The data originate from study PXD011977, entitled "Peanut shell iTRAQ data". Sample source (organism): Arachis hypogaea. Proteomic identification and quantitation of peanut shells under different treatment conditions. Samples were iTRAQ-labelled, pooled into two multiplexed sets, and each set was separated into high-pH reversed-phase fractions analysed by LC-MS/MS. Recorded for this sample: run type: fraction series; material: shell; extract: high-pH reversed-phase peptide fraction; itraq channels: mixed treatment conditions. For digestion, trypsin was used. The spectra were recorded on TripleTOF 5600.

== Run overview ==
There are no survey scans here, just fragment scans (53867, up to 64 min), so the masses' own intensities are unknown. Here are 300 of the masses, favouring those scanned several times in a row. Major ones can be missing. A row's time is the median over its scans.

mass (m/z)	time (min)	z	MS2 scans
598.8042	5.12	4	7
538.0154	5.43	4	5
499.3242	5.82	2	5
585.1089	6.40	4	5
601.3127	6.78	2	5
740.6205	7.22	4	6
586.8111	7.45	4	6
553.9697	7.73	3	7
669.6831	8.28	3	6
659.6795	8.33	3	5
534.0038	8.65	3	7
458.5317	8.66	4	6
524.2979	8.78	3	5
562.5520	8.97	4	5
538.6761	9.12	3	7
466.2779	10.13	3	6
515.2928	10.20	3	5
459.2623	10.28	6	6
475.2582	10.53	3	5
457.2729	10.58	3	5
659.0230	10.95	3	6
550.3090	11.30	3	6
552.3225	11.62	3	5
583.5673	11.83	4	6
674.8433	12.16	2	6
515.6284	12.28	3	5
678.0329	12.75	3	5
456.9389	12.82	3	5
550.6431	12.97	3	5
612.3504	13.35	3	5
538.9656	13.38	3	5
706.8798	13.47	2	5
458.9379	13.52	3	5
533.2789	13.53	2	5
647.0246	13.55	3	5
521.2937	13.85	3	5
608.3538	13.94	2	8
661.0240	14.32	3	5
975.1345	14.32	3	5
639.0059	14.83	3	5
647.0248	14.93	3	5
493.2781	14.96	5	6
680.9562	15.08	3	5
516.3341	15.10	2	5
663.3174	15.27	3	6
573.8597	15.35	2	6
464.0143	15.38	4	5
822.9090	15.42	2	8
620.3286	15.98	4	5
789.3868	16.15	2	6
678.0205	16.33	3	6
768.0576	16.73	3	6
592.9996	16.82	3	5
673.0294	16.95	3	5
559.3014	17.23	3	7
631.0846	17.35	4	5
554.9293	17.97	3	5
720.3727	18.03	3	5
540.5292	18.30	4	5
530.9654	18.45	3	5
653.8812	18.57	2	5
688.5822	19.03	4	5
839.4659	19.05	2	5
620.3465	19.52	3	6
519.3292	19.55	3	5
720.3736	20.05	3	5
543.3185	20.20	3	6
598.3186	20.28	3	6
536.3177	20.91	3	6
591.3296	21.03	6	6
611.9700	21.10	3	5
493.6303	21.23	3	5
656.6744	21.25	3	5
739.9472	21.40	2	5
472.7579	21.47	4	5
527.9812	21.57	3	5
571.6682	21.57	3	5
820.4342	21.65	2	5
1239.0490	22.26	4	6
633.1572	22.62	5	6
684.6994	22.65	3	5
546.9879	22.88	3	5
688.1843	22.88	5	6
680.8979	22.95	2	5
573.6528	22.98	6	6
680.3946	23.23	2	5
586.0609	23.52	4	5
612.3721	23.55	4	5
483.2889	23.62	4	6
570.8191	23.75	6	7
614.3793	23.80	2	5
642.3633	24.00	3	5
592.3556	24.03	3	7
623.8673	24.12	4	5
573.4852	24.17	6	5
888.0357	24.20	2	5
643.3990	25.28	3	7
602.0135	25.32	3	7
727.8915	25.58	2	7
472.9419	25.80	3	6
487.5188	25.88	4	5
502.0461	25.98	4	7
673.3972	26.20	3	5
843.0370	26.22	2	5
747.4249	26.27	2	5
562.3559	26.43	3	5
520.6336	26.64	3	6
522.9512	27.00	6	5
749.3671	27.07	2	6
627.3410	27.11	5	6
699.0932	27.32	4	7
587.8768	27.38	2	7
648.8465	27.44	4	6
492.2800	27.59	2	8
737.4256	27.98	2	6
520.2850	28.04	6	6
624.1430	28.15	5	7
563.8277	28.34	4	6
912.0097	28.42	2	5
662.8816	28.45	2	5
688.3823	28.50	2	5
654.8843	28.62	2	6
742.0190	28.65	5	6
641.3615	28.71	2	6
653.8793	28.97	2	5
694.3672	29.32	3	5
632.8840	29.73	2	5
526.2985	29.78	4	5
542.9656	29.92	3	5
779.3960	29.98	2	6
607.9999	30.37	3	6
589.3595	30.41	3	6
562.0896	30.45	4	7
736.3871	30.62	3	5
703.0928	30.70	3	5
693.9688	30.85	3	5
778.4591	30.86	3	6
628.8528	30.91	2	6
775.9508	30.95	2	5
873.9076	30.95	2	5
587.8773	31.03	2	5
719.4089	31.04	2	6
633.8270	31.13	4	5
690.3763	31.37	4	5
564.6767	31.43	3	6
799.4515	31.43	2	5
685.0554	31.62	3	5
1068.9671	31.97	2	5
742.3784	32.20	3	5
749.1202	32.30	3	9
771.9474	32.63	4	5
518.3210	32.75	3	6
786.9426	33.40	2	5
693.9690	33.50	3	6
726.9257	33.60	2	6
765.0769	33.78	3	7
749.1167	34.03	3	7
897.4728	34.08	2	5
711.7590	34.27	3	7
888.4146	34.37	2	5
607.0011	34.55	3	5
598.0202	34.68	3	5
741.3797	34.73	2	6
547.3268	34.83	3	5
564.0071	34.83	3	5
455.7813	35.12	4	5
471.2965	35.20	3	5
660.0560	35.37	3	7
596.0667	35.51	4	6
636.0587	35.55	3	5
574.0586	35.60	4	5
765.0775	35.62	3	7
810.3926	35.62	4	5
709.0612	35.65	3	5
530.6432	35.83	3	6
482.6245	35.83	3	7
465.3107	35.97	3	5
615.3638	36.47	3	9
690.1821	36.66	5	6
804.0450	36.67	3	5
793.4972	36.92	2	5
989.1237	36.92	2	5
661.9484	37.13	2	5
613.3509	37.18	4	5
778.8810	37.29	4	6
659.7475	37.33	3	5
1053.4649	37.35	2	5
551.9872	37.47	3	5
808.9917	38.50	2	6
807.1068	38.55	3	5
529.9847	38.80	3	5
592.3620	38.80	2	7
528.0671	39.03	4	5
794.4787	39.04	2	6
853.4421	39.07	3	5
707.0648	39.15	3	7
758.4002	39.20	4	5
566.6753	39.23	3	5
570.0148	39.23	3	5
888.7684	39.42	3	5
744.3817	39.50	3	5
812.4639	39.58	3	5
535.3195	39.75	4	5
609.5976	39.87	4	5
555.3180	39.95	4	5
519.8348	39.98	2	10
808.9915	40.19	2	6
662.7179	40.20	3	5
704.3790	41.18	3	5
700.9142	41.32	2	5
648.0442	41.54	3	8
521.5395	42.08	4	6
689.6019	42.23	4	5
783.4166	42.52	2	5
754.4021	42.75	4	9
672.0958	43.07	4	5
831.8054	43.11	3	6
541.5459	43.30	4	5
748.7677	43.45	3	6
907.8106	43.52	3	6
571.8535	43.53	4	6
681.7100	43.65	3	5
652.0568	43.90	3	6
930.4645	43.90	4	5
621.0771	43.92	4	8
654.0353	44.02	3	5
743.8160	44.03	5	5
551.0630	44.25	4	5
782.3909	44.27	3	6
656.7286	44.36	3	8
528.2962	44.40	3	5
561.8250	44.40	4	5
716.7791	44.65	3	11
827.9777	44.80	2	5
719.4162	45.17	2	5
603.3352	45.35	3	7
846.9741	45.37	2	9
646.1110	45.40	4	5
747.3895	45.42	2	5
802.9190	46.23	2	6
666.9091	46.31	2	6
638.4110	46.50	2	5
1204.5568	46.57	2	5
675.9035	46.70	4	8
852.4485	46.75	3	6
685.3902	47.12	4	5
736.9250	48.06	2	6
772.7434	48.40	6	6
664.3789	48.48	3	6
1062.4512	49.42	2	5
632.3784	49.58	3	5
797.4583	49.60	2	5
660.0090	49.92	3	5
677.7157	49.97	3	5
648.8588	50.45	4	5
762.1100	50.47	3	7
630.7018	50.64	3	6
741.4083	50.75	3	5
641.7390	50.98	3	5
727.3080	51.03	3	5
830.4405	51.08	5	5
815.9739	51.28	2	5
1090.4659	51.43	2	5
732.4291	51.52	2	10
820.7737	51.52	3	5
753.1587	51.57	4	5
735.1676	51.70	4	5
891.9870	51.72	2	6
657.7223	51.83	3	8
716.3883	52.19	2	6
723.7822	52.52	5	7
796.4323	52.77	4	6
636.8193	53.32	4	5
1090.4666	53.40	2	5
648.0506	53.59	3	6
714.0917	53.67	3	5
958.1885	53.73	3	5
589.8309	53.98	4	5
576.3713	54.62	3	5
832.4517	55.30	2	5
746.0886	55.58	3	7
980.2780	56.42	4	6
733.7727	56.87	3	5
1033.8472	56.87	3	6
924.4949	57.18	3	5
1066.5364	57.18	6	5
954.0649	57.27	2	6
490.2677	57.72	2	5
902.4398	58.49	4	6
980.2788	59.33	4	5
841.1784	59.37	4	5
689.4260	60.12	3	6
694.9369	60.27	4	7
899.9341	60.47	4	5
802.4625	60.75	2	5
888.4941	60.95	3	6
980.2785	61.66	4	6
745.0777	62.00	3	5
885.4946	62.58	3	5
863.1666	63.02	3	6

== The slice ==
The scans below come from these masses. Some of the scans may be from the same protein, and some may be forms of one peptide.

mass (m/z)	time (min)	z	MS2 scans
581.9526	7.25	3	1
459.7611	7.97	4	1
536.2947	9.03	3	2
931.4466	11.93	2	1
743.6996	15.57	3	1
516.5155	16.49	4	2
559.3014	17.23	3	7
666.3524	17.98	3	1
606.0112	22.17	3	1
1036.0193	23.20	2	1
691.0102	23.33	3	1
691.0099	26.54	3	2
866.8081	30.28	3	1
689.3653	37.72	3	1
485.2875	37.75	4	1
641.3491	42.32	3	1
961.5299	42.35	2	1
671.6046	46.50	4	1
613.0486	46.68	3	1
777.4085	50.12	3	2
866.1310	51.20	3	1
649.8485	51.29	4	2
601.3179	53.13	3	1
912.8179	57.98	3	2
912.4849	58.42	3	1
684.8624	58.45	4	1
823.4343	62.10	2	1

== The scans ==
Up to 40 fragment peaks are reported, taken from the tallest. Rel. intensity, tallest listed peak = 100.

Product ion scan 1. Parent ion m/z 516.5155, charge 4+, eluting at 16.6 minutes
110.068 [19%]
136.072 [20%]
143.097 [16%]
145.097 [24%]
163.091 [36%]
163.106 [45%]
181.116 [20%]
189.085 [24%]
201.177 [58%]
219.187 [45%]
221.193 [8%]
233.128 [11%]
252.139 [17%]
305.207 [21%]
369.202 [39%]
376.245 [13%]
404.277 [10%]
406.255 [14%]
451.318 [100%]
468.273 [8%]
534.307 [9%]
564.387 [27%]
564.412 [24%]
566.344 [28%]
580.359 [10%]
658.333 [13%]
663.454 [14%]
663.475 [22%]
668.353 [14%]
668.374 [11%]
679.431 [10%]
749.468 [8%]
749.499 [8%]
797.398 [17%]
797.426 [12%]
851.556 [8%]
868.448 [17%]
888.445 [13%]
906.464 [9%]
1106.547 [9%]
Annotated peaks:
451.318 y1
679.431 y3
906.464 b5
1106.547 b7
Rank 1: [+304.2054]-SHEFTAEYDDIK[+304.2054]
Est. probability: 90%
Also possible: none close

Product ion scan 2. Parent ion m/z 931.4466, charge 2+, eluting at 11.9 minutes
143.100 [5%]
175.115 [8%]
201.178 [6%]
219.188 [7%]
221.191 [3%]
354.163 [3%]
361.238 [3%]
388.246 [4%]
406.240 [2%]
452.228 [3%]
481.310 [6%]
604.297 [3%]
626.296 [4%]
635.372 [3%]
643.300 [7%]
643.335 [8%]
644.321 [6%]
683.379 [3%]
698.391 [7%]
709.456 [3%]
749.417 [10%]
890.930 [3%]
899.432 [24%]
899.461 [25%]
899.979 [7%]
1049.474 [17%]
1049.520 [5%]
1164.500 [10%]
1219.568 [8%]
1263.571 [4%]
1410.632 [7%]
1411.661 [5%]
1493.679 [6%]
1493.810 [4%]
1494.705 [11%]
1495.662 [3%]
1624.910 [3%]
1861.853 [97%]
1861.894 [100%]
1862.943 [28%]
Annotated peaks:
1049.474 y8
1164.500 y9
1263.571 y10
1410.632 y11
698.391 b3
1219.568 b7
626.296 y5-NH3
749.417 b4-CH4SO
1861.894 p
Rank 1: [+304.2054]-M[+15.9949]FVDYNEPQQDR
Est. probability: 90%
Also possible: none close

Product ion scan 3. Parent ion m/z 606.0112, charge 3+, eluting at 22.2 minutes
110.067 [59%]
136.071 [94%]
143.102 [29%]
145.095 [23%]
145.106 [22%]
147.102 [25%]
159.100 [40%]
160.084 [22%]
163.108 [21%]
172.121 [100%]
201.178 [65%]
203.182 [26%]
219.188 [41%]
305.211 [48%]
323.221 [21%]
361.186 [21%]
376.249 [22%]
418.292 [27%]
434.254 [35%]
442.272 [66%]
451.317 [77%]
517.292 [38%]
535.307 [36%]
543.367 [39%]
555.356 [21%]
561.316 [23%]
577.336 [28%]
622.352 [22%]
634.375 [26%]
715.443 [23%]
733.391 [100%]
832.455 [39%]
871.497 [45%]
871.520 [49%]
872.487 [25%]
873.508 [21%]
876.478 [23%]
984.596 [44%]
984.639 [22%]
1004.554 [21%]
Annotated peaks:
543.367 y5
871.497 y9
984.596 y10
442.272 b1
733.391 b3
832.455 b4
577.336 a2
305.211 tag ion
Rank 1: [+304.2054]-HYQVLGGVDVVAVR
Est. probability: 90%
Also possible: none close

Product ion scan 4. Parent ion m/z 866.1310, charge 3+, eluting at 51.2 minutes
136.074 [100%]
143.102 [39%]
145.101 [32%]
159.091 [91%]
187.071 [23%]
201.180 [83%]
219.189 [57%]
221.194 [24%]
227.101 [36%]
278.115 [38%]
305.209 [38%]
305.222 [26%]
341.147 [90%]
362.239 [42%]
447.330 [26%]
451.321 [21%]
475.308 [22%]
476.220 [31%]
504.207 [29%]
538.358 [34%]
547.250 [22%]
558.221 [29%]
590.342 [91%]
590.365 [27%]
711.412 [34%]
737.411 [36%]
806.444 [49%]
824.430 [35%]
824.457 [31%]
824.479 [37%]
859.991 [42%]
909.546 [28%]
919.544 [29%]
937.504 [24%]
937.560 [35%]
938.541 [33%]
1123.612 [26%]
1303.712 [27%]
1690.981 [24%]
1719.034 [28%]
Annotated peaks:
362.239 b1
590.342 b3
737.411 b4
824.457 b5
1123.612 b7
859.991 b9 2+
806.444 b5-H2O
447.330 a2
341.147 int(PEN)
504.207 int(PENY)
136.074 imm. Y
159.091 imm. W
Rank 1: [+304.2054]-GIDFSLWYK[+304.2054]PENYAADV
Est. probability: 90%
Also possible: none close

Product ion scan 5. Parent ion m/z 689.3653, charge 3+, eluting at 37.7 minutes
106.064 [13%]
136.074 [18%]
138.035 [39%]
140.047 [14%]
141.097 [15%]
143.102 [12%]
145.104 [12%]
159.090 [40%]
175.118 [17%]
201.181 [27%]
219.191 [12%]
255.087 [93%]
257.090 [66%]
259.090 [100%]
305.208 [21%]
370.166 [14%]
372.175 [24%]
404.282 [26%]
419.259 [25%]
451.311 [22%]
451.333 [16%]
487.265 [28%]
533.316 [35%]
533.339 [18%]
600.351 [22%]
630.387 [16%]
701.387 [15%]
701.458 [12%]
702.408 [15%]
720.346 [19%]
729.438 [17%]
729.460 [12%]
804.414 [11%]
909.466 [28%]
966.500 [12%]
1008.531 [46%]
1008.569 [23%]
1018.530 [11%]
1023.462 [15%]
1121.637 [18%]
Annotated peaks:
175.118 y1
404.282 b1
533.316 b2
630.387 b3
729.438 b4
159.090 imm. W
Rank 1: [+304.2054]-VEPVWQGFVSQTNDR
Est. probability: 90%
Also possible: none close

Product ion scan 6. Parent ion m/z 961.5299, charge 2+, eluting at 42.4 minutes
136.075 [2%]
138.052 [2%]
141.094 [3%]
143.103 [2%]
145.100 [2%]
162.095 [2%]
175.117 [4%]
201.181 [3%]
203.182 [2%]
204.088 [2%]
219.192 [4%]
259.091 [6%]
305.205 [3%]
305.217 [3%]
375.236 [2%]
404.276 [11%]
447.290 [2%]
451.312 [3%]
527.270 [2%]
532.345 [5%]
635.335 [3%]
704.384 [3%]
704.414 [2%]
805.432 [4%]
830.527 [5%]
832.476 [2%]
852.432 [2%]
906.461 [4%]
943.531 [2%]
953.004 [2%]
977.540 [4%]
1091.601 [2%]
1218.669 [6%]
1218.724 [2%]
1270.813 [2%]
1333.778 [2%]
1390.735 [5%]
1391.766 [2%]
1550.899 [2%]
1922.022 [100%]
Annotated peaks:
175.117 y1
375.236 y3
805.432 y7
906.461 y8
1218.669 y11
404.276 b1
532.345 b2
704.384 b4
953.004 p-NH3 2+
1922.022 p
Rank 1: [+304.2054]-VQGDQLATGIMESLR
Est. probability: 99%
Also possible: none close

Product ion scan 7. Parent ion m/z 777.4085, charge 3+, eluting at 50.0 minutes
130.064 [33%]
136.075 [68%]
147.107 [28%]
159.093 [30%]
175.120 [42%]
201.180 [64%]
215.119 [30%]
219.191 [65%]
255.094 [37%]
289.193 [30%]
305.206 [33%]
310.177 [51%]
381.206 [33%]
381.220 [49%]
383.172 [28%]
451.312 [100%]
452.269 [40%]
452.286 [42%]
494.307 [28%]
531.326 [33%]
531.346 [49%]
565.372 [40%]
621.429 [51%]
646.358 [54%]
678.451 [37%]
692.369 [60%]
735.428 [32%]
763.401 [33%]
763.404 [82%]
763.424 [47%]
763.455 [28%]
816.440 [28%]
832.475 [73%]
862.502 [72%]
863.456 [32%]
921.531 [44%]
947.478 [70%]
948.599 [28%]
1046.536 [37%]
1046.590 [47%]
Annotated peaks:
175.120 y1
531.326 y5
646.358 y6
947.478 y9
1046.536 y10
692.369 b3
763.404 b4
136.075 imm. Y
159.093 imm. W
Rank 1: [+304.2054]-SWNAVYSTAVDSVDGVVTR
Est. probability: 90%
Also possible: none close

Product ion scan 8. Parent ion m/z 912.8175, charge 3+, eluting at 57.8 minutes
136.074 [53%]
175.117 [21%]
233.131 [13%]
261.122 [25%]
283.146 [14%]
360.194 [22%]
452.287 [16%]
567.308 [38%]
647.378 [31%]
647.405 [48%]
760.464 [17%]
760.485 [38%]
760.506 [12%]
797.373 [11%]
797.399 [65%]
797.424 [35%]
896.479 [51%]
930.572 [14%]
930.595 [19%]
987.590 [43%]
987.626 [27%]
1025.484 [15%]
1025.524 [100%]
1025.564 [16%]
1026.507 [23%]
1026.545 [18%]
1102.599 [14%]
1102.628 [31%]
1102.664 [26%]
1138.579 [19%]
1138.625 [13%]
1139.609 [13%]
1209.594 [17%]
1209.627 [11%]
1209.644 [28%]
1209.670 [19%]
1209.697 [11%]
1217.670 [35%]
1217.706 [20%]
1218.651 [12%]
Annotated peaks:
175.117 y1
647.378 y5
760.464 y6
930.572 y8
987.590 y9
1102.628 y10
1217.670 y11
452.287 b1
567.308 b2
797.399 b4
896.479 b5
1025.524 b6
1138.579 b7
1209.627 b8
1026.507 y18-NH3 2+
261.122 int(PY)
360.194 int(PYV)
136.074 imm. Y
Rank 1: [+304.2054]-FDTEVELAYFDN[+0.9840]GGILPYVIR
Est. probability: 99%
Also possible: none close

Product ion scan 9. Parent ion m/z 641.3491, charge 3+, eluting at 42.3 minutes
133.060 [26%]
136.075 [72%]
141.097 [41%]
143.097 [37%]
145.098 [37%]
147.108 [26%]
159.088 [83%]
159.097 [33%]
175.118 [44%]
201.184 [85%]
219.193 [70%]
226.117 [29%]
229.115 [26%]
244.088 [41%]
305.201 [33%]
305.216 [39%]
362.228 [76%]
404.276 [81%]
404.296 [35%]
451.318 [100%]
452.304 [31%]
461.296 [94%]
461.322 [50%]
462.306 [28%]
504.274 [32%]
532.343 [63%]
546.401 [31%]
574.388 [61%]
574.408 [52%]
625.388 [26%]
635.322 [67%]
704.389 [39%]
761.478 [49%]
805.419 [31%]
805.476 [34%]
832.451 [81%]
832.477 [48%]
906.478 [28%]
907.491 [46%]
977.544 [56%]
The same neutral mass as scan 6, at another charge and at about the same time. Recurring here: scan 6's b1, b2, b4, y1, y7 and y8.
Annotated peaks:
175.118 y1
504.274 y4
635.322 y5
805.419 y7
906.478 y8
404.276 b1
532.343 b2
704.389 b4
832.451 b5
Rank 1: [+304.2054]-VQGDQLATGIMESLR
Est. probability: 99%
Also possible: none close

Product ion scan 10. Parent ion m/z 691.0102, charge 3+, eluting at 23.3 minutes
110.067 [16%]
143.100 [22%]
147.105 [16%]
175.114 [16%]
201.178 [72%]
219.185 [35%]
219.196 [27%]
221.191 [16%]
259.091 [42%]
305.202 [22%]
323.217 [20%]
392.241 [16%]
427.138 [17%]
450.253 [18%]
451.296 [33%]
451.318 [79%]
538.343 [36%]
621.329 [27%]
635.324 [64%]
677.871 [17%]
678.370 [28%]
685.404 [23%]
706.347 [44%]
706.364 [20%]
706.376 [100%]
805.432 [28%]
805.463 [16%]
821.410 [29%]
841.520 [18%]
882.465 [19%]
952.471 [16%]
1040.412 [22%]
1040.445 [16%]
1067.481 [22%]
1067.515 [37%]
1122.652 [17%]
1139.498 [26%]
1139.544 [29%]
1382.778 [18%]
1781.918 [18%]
Annotated peaks:
450.253 y3
821.410 y6
952.471 y7
1067.481 y8
392.241 b1
635.324 b3
706.364 b4
805.432 b5
678.370 a4
Rank 1: [+304.2054]-SENAVQAN[+0.9840]MELEFQR
Est. probability: 85%
Also possible: none close

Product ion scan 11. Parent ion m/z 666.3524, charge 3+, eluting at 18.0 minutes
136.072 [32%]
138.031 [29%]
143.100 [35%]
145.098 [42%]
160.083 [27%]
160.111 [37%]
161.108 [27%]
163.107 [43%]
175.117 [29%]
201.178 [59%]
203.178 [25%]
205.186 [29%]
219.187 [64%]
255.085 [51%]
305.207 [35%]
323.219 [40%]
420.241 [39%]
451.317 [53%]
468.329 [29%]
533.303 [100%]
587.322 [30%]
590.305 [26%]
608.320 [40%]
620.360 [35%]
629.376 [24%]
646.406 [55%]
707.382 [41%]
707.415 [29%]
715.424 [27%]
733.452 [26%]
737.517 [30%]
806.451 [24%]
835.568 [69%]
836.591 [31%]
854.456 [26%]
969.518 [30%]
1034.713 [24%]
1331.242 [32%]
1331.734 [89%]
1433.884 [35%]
Annotated peaks: no ion series assigned
Rank 1: no peptide assigned

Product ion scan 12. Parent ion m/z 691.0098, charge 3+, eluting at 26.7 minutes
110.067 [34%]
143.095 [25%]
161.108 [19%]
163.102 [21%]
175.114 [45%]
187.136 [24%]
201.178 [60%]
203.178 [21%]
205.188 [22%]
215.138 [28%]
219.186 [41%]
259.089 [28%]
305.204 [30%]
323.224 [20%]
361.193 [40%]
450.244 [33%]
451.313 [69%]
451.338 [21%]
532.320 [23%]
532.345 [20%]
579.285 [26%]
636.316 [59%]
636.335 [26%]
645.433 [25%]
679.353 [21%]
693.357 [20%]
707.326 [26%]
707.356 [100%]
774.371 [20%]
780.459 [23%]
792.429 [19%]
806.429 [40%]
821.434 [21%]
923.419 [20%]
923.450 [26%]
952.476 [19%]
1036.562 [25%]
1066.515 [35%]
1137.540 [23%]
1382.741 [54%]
Annotated peaks:
450.244 y3
579.285 y4
1066.515 y8
1137.540 y9
636.316 b3
707.356 b4
806.429 b5
Rank 1: [+304.2054]-SEN[+0.9840]AVQANMELEFQR
Est. probability: 98%
Also possible: none close

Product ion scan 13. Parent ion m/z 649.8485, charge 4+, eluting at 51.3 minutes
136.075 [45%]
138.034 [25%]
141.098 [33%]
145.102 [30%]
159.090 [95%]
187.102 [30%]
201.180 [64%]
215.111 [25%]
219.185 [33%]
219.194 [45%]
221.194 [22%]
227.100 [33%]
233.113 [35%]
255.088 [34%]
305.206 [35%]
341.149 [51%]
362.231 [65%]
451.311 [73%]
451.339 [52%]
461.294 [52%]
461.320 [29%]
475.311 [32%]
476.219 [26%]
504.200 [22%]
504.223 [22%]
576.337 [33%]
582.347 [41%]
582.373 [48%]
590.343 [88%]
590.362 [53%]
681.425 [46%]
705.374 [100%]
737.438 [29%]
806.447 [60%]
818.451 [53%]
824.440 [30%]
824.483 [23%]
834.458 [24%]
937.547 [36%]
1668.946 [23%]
The same neutral mass as scan 4, in a different charge state and at about the same time. Recurring here: scan 4's b1, b3 and b5.
Annotated peaks:
233.113 y2
362.231 b1
475.311 b2
590.343 b3
824.440 b5
806.447 b5-H2O
136.075 imm. Y
159.090 imm. W
Rank 1: [+304.2054]-GIDFSLWYK[+304.2054]PENYAADV
Est. probability: 90%
Also possible: none close

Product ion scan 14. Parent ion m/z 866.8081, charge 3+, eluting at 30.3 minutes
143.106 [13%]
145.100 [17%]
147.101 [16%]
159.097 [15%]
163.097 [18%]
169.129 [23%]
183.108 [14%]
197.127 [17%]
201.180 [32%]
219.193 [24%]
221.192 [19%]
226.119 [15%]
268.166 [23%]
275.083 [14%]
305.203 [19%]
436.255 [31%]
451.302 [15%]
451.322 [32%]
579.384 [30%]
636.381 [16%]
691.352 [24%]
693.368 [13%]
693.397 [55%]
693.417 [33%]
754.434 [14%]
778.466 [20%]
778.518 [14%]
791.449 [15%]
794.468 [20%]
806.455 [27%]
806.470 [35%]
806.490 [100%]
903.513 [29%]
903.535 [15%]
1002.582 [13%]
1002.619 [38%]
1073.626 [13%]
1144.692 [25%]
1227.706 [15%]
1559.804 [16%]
Annotated peaks:
451.322 y1
579.384 y3
794.468 y5
436.255 b1
636.381 b3
693.397 b4
806.470 b5
903.535 b6
1002.582 b7
1073.626 b8
1144.692 b9
1227.706 b10-H2O
268.166 int(GLP)
Rank 1: [+304.2054]-MSLGLPVAATVNC[+57.0215]ADNTGAK[+304.2054]
Est. probability: 99%
Also possible: none close

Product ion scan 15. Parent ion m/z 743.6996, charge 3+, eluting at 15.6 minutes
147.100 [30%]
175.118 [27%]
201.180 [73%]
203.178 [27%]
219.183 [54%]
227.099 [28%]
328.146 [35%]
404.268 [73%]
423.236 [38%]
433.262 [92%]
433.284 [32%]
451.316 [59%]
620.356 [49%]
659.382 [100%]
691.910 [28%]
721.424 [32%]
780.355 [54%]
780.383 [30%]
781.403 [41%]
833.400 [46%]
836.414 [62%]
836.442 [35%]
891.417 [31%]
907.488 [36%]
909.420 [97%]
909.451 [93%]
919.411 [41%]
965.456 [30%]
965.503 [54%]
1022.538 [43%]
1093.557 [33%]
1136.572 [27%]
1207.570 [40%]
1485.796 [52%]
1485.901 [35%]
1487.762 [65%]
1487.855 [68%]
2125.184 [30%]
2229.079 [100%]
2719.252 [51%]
Annotated peaks:
175.118 y1
423.236 y3
780.383 y6
909.420 y7
620.356 b3
836.442 b5
965.456 b6
1207.570 b8
891.417 y7-H2O
2229.079 p
Rank 1: [+304.2054]-VSETDEQNIEGYHTFR
Est. probability: 99%
Also possible: none close

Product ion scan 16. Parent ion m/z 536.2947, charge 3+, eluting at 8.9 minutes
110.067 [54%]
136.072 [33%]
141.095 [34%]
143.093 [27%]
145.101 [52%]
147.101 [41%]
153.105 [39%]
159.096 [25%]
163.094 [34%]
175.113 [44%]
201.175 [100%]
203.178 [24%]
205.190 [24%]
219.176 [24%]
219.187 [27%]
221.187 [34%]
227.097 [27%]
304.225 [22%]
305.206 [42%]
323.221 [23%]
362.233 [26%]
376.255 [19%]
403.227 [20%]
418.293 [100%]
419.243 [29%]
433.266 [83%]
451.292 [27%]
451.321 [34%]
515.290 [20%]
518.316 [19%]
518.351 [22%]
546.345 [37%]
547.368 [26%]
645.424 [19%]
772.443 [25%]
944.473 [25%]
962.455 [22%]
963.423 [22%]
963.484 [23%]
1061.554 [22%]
Annotated peaks:
403.227 y3
962.455 y8
418.293 b1
546.345 b2
645.424 b3
518.351 a2
Rank 1: [+304.2054]-IQVSETNQVER
Est. probability: 90%
Also possible: none close

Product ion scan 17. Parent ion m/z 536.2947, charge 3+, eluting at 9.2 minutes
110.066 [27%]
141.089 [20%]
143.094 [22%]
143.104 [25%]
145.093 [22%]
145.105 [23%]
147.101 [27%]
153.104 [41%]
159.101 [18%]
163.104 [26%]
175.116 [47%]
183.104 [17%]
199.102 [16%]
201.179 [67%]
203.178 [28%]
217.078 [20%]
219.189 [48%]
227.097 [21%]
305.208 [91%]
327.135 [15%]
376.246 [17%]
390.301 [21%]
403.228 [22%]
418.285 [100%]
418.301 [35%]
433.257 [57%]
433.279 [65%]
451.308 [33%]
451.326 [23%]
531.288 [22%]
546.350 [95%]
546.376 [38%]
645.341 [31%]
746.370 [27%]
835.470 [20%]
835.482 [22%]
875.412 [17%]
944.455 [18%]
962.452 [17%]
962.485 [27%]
The same precursor as scan 16 and at about the same time. The peaks in common include scan 16's b1, b2, y3 and y8.
Annotated peaks:
175.116 y1
403.228 y3
531.288 y4
645.341 y5
746.370 y6
875.412 y7
962.452 y8
418.301 b1
546.350 b2
944.455 y8-H2O
390.301 a1
Rank 1: [+304.2054]-IQVSETNQVER
Est. probability: 99%
Also possible: none close

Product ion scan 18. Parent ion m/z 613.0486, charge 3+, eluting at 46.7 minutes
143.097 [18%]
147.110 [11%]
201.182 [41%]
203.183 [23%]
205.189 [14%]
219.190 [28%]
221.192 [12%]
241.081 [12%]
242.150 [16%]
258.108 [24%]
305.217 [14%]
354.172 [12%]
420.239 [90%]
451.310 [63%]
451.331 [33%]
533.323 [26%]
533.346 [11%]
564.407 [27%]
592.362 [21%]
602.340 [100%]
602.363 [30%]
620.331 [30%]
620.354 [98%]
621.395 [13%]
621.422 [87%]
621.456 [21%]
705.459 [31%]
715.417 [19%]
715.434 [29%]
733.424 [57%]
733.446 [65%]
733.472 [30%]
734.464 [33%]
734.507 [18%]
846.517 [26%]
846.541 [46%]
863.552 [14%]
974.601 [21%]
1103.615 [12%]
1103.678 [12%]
Annotated peaks:
451.310 y1
564.407 y2
621.422 y3
734.507 y4
863.552 y5
420.239 b1
533.323 b2
620.354 b3
733.446 b4
846.517 b5
974.601 b6
1103.615 b7
602.340 b3-H2O
715.434 b4-H2O
592.362 a3
242.150 int(IQ)
258.108 int(QE)
Rank 1: [+304.2054]-DLSLIQELGLK[+304.2054]
Est. probability: 99%
Also possible: none close

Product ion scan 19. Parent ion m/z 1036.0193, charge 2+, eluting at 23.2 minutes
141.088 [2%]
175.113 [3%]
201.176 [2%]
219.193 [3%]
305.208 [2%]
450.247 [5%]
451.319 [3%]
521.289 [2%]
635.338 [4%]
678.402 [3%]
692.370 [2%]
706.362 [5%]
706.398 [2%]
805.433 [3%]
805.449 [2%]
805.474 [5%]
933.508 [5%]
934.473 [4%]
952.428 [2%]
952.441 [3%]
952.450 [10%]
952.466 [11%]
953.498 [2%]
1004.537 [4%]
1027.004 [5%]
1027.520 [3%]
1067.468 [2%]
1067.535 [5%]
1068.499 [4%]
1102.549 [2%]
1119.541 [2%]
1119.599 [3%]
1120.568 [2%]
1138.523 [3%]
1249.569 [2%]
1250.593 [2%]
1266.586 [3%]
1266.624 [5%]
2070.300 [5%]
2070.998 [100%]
The same neutral mass as scan 10, at another charge and at about the same time. Shared peaks include that scan's b3, b4, b5, y3, y7 and y8.
Annotated peaks:
450.247 y3
692.370 y5
952.450 y7
1067.468 y8
1138.523 y9
1266.586 y10
521.289 b2
635.338 b3
706.362 b4
805.433 b5
933.508 b6
1004.537 b7
1119.541 b8
1250.593 b9
1249.569 y10-NH3
1102.549 b8-NH3
1027.004 p-H2O 2+
2070.998 p
Rank 1: [+304.2054]-SENAVQAN[+0.9840]MELEFQR
Est. probability: 99%
Also possible: none close

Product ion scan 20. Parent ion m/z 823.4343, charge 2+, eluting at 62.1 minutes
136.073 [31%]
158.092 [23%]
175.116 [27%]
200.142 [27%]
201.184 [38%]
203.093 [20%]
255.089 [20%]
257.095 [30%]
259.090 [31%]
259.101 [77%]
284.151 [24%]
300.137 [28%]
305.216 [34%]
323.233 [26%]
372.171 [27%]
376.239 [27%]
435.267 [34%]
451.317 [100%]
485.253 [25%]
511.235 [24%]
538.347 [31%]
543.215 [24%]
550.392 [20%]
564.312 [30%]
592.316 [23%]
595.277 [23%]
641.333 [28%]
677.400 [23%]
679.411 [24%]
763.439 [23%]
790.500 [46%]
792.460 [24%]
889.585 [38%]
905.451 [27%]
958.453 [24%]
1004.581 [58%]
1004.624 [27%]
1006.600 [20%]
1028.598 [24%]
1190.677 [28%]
Annotated peaks:
175.116 y1
435.267 y3
564.312 y4
677.400 y5
1004.581 y8
1190.677 y10
543.215 b5
158.092 y1-NH3
Rank 1: [+42.0106]-SDPNSVDVILEFLR
Est. probability: 99%
Also possible: none close

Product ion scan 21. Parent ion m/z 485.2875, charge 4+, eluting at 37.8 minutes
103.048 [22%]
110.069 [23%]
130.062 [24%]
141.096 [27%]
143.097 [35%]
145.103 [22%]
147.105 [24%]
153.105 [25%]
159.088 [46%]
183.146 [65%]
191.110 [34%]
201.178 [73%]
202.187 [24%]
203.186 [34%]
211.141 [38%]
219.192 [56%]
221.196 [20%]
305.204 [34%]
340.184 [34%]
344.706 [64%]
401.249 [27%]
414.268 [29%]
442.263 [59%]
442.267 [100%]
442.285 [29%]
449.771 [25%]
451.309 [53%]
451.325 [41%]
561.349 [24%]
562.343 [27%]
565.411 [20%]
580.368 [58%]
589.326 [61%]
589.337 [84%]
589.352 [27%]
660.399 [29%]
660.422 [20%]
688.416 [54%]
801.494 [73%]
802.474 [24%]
Annotated peaks:
451.325 y1
580.368 y2
442.267 b1
589.337 b2
688.416 b3
344.706 b3 2+
801.494 b4
401.249 b4 2+
449.771 b5 2+
562.343 y2-H2O
561.349 a2
660.422 a3
340.184 int(PIE)
110.069 imm. H
Rank 1: [+304.2054]-HFVLPIEAFEK[+304.2054]
Est. probability: 99%
Also possible: none close

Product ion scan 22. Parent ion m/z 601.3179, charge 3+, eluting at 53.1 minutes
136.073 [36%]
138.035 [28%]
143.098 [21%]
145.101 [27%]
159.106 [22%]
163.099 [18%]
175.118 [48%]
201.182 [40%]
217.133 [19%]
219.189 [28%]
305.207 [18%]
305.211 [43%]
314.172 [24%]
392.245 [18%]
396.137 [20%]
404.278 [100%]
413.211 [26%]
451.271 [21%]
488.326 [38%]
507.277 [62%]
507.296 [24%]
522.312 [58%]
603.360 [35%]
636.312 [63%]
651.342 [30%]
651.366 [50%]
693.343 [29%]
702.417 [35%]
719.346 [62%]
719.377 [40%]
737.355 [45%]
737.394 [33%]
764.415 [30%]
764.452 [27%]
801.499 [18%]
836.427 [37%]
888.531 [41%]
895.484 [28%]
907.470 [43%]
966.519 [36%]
Annotated peaks:
175.118 y1
451.271 y3
522.312 y4
651.342 y5
764.415 y6
895.484 y7
966.519 y8
392.245 b1
507.277 b2
636.312 b3
737.355 b4
836.427 b5
907.470 b6
719.346 b4-H2O
314.172 int(IEA)
305.211 tag ion
Rank 1: [+304.2054]-SDETVAMIEAYLR
Est. probability: 99%
Also possible: none close

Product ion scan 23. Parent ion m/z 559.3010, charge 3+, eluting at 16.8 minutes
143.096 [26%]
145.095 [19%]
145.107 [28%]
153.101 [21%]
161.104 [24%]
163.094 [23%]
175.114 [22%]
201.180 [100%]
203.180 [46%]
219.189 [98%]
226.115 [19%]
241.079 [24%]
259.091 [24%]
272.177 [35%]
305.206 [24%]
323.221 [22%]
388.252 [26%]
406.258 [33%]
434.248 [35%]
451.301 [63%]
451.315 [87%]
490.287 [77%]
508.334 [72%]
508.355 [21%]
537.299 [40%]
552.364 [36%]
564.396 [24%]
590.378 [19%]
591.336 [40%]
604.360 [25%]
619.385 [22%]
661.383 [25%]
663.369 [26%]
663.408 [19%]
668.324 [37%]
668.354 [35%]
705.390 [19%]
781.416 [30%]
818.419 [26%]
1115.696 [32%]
Annotated peaks:
451.315 y1
508.334 y2
406.258 b1
537.299 b2
668.354 b3
781.416 b4
Rank 1: [+304.2054]-TMMLEEEGK[+304.2054]
Est. probability: 99%
Also possible: none close

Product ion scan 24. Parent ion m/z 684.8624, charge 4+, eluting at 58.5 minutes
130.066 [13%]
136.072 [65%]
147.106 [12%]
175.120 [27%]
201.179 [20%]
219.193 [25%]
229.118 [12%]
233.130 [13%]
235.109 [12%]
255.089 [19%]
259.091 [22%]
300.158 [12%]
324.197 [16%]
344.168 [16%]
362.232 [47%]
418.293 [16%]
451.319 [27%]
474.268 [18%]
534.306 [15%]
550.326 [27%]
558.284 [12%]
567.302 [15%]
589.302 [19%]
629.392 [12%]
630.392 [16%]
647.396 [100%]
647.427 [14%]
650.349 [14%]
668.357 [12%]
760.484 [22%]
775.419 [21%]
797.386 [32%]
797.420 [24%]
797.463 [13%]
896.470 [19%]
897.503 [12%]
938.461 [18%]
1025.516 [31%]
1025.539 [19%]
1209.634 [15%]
Same neutral mass as scan 8, at another charge. The peaks in common include scan 8's b2, b4, b5, b6, b8 and y1.
Annotated peaks:
175.120 y1
550.326 y4
647.396 y5
324.197 y5 2+
760.484 y6
567.302 b2
668.357 b3
797.386 b4
896.470 b5
1025.516 b6
1209.634 b8
650.349 b3-H2O
Rank 1: [+304.2054]-FDTEVELAYFDN[+0.9840]GGILPYVIR
Est. probability: 65%
Also possible: [+304.2054]-FDTEVELAYFDNGGILPYVIR isolated at M+1 (prob. 25%)
The 1 Da shift has two readings: isotope or deamidation.

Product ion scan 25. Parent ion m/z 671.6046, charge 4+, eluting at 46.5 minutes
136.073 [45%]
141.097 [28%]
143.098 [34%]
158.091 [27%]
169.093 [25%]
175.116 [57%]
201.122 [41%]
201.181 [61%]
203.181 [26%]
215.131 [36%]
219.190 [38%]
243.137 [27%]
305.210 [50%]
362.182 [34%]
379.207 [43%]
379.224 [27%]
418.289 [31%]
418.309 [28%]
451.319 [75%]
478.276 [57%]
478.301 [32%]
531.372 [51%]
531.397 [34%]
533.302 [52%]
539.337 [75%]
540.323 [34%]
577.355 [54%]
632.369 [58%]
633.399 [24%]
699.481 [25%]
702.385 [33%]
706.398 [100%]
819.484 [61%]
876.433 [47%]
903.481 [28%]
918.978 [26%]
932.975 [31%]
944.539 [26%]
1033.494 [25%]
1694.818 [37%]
Annotated peaks:
478.276 y4
577.355 y5
706.398 y6
819.484 y7
1694.818 b11
876.433 b12 2+
932.975 b13 2+
158.091 y1-NH3
362.182 y3-NH3
Rank 1: [+304.2054]-QNDWTRPYVDDGLIEVVGFR
Est. probability: 90%
Also possible: none close

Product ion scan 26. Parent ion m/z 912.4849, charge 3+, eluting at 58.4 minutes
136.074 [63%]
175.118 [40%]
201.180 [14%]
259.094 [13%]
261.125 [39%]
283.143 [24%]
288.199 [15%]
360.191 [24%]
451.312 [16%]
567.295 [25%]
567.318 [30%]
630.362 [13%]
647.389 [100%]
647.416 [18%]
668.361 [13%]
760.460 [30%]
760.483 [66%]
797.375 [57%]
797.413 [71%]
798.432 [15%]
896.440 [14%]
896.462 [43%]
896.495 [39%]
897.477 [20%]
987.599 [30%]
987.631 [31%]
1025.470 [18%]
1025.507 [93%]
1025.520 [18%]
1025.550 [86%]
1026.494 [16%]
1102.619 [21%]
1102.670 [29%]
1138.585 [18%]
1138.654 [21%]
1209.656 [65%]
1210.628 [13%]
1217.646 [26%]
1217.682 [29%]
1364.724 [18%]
Compared with scan 8, this peptide measures about 1.00 Da lighter. The peaks in common include scan 8's b2, b4, b5, b6, b7, y1, y5 and y9.
Annotated peaks:
175.118 y1
288.199 y2
647.389 y5
760.483 y6
987.599 y9
567.318 b2
668.361 b3
797.413 b4
896.462 b5
1025.507 b6
1138.585 b7
630.362 y5-NH3
1025.550 y18-H2O 2+
261.125 int(PY)
360.191 int(PYV)
136.074 imm. Y
Rank 1: [+304.2054]-FDTEVELAYFDNGGILPYVIR
Est. probability: 99%
Also possible: none close

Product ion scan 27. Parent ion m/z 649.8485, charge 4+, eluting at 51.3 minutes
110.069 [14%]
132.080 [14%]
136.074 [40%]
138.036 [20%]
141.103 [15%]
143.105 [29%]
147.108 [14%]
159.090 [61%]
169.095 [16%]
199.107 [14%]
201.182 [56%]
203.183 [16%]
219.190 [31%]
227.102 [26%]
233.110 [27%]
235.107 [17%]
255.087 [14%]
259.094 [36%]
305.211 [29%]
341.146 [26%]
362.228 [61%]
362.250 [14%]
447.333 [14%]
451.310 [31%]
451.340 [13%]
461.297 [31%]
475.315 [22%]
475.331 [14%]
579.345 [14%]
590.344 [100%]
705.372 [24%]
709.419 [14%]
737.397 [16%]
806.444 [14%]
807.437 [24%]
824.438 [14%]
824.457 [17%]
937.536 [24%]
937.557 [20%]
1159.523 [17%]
The same precursor as scan 13 and at about the same time. The peaks in common include that scan's b1, b2, b3, b5 and y2.
Annotated peaks:
233.110 y2
362.228 b1
475.315 b2
590.344 b3
737.397 b4
824.438 b5
937.536 b6
806.444 b5-H2O
341.146 int(PEN)
136.074 imm. Y
159.090 imm. W
305.211 tag ion
Rank 1: [+304.2054]-GIDFSLWYK[+304.2054]PENYAADV
Est. probability: 90%
Also possible: none close

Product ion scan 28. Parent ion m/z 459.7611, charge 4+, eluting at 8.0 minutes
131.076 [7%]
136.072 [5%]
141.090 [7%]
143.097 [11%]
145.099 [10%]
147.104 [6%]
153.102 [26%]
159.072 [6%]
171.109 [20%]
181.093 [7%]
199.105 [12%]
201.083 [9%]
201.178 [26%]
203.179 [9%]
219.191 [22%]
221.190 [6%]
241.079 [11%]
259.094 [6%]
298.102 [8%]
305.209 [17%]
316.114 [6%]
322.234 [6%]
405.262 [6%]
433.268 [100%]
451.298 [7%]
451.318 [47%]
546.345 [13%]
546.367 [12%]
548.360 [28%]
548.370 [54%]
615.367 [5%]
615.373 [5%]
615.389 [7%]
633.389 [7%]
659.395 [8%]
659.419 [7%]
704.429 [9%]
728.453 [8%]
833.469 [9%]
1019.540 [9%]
Annotated peaks:
451.318 y1
548.370 y2
433.268 b1
546.345 b2
633.389 b3
704.429 b4
833.469 b5
1019.540 b7
728.453 y4-H2O
615.373 b3-H2O
259.094 int(EE)
298.102 int(EEG-H2O)
316.114 int(EEG)
Rank 1: [+304.2054]-QISAEEGAPTPK[+304.2054]
Est. probability: 99%
Also possible: none close

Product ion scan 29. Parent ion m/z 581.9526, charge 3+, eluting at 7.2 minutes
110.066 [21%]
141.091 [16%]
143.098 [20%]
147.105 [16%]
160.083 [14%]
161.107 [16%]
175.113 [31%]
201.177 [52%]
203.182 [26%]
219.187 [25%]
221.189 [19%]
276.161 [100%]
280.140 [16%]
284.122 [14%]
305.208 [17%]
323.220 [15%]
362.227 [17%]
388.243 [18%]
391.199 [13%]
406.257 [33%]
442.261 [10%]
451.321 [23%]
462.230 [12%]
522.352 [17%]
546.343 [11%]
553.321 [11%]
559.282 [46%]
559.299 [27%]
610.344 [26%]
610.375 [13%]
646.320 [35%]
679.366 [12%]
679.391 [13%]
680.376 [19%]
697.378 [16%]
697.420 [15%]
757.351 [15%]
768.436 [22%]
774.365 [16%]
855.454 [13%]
Annotated peaks:
276.161 y2
391.199 y3
462.230 y4
559.282 y5
280.140 y5 2+
646.320 y6
774.365 y7
406.257 b1
553.321 b2
610.344 b3
697.378 b4
855.454 b6
757.351 y7-NH3
679.366 b4-H2O
284.122 int(PAN[+0.9840])
305.208 tag ion
Rank 1: [+304.2054]-TFGSASDQSPAN[+0.9840]TR
Est. probability: 99%
Also possible: none close

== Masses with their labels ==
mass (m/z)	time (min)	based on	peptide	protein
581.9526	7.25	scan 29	[+304.2054]-TFGSASDQSPAN[+0.9840]TR	SHSP domain-containing protein (A0A444YEY7)
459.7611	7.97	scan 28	[+304.2054]-QISAEEGAPTPK[+304.2054]	SHSP domain-containing protein (A0A444YEY7)
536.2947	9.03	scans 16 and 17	[+304.2054]-IQVSETNQVER	Inositol-1-monophosphatase (A0A445A3U1)
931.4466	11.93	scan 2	[+304.2054]-M[+15.9949]FVDYNEPQQDR	aconitate hydratase (A0A445BWT0)
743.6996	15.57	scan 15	[+304.2054]-VSETDEQNIEGYHTFR	Diacylglycerol kinase (A0A445BX33)
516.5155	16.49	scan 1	[+304.2054]-SHEFTAEYDDIK[+304.2054]	ALIX V-shaped domain-containing protein (A0A445CY02)
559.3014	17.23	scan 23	[+304.2054]-TMMLEEEGK[+304.2054]	Uncharacterized protein (A0A445DBY4)
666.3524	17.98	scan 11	unknown	-
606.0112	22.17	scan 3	[+304.2054]-HYQVLGGVDVVAVR	Uncharacterized protein (A0A445DBY4)
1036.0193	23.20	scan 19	[+304.2054]-SENAVQAN[+0.9840]MELEFQR	a variant or close relative of aconitate hydratase (A0A445BWT0)
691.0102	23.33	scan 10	[+304.2054]-SENAVQAN[+0.9840]MELEFQR	a variant or close relative of aconitate hydratase (A0A445BWT0)
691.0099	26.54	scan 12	[+304.2054]-SEN[+0.9840]AVQANMELEFQR	a variant or close relative of aconitate hydratase (A0A445BWT0)
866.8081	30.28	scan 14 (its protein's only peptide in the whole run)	[+304.2054]-MSLGLPVAATVNC[+57.0215]ADNTGAK[+304.2054]	60S ribosomal protein L23 (A0A445AFG1) (rests on one peptide)
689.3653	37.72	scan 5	[+304.2054]-VEPVWQGFVSQTNDR	Protein kinase domain-containing protein (A0A444Z1Q0)
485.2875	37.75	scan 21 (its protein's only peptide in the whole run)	[+304.2054]-HFVLPIEAFEK[+304.2054]	Expansin (A0A445C6I8) (rests on one peptide)
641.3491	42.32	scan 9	[+304.2054]-VQGDQLATGIMESLR	Diacylglycerol kinase (A0A445BX33)
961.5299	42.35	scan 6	[+304.2054]-VQGDQLATGIMESLR	Diacylglycerol kinase (A0A445BX33)
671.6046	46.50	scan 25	[+304.2054]-QNDWTRPYVDDGLIEVVGFR	Diacylglycerol kinase (A0A445BX33)
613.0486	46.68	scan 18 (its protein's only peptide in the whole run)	[+304.2054]-DLSLIQELGLK[+304.2054]	persulfide dioxygenase (A0A445CHM7) (rests on one peptide)
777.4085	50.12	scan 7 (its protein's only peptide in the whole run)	[+304.2054]-SWNAVYSTAVDSVDGVVTR	Dipeptidylpeptidase IV N-terminal domain-containing protein (A0A445ECF9) (rests on one peptide)
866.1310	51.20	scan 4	[+304.2054]-GIDFSLWYK[+304.2054]PENYAADV	Inositol-1-monophosphatase (A0A445A3U1)
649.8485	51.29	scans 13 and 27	[+304.2054]-GIDFSLWYK[+304.2054]PENYAADV	Inositol-1-monophosphatase (A0A445A3U1)
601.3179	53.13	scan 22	[+304.2054]-SDETVAMIEAYLR	aconitate hydratase (A0A445BWT0)
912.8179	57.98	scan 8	[+304.2054]-FDTEVELAYFDN[+0.9840]GGILPYVIR	a variant or close relative of aconitate hydratase (A0A445BWT0)
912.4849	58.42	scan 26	[+304.2054]-FDTEVELAYFDNGGILPYVIR	a variant or close relative of aconitate hydratase (A0A445BWT0)
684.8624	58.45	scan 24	[+304.2054]-FDTEVELAYFDN[+0.9840]GGILPYVIR (uncertain)	a variant or close relative of aconitate hydratase (A0A445BWT0)
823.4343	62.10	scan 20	[+42.0106]-SDPNSVDVILEFLR	Protein kinase domain-containing protein (A0A444Z1Q0)

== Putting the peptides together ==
- Scans 2, 8, 10, 12, 19, 22, 24 and 26: 4 peptides of aconitate hydratase (Ahy_A08g039624, A0A445BWT0) or of its close relatives.
- Scans 3 and 23: 2 peptides of Uncharacterized protein (Ahy_A04g017756, A0A445DBY4). These scans cover residues 295-303 and 492-505 of its 755 residues.
- Scans 4, 13, 16, 17 and 27: 2 peptides of Inositol-1-monophosphatase (Ahy_B03g066265, A0A445A3U1). These scans cover residues 221-231 and 349-365 of its 365 residues.
- Scans 5 and 20: 2 peptides of Protein kinase domain-containing protein (Ahy_B05g075649, A0A444Z1Q0). These scans cover residues 2-15 and 573-587 of its 1186 residues.
- Scans 6, 9, 15 and 25: 3 peptides of Diacylglycerol kinase (Ahy_A08g039720, A0A445BX33). These scans cover residues 93-107, 214-229 and 343-362 of its 490 residues.
- Scans 28 and 29: 2 peptides of SHSP domain-containing protein (Ahy_B07g088599, A0A444YEY7). These scans cover residues 64-89 of its 268 residues.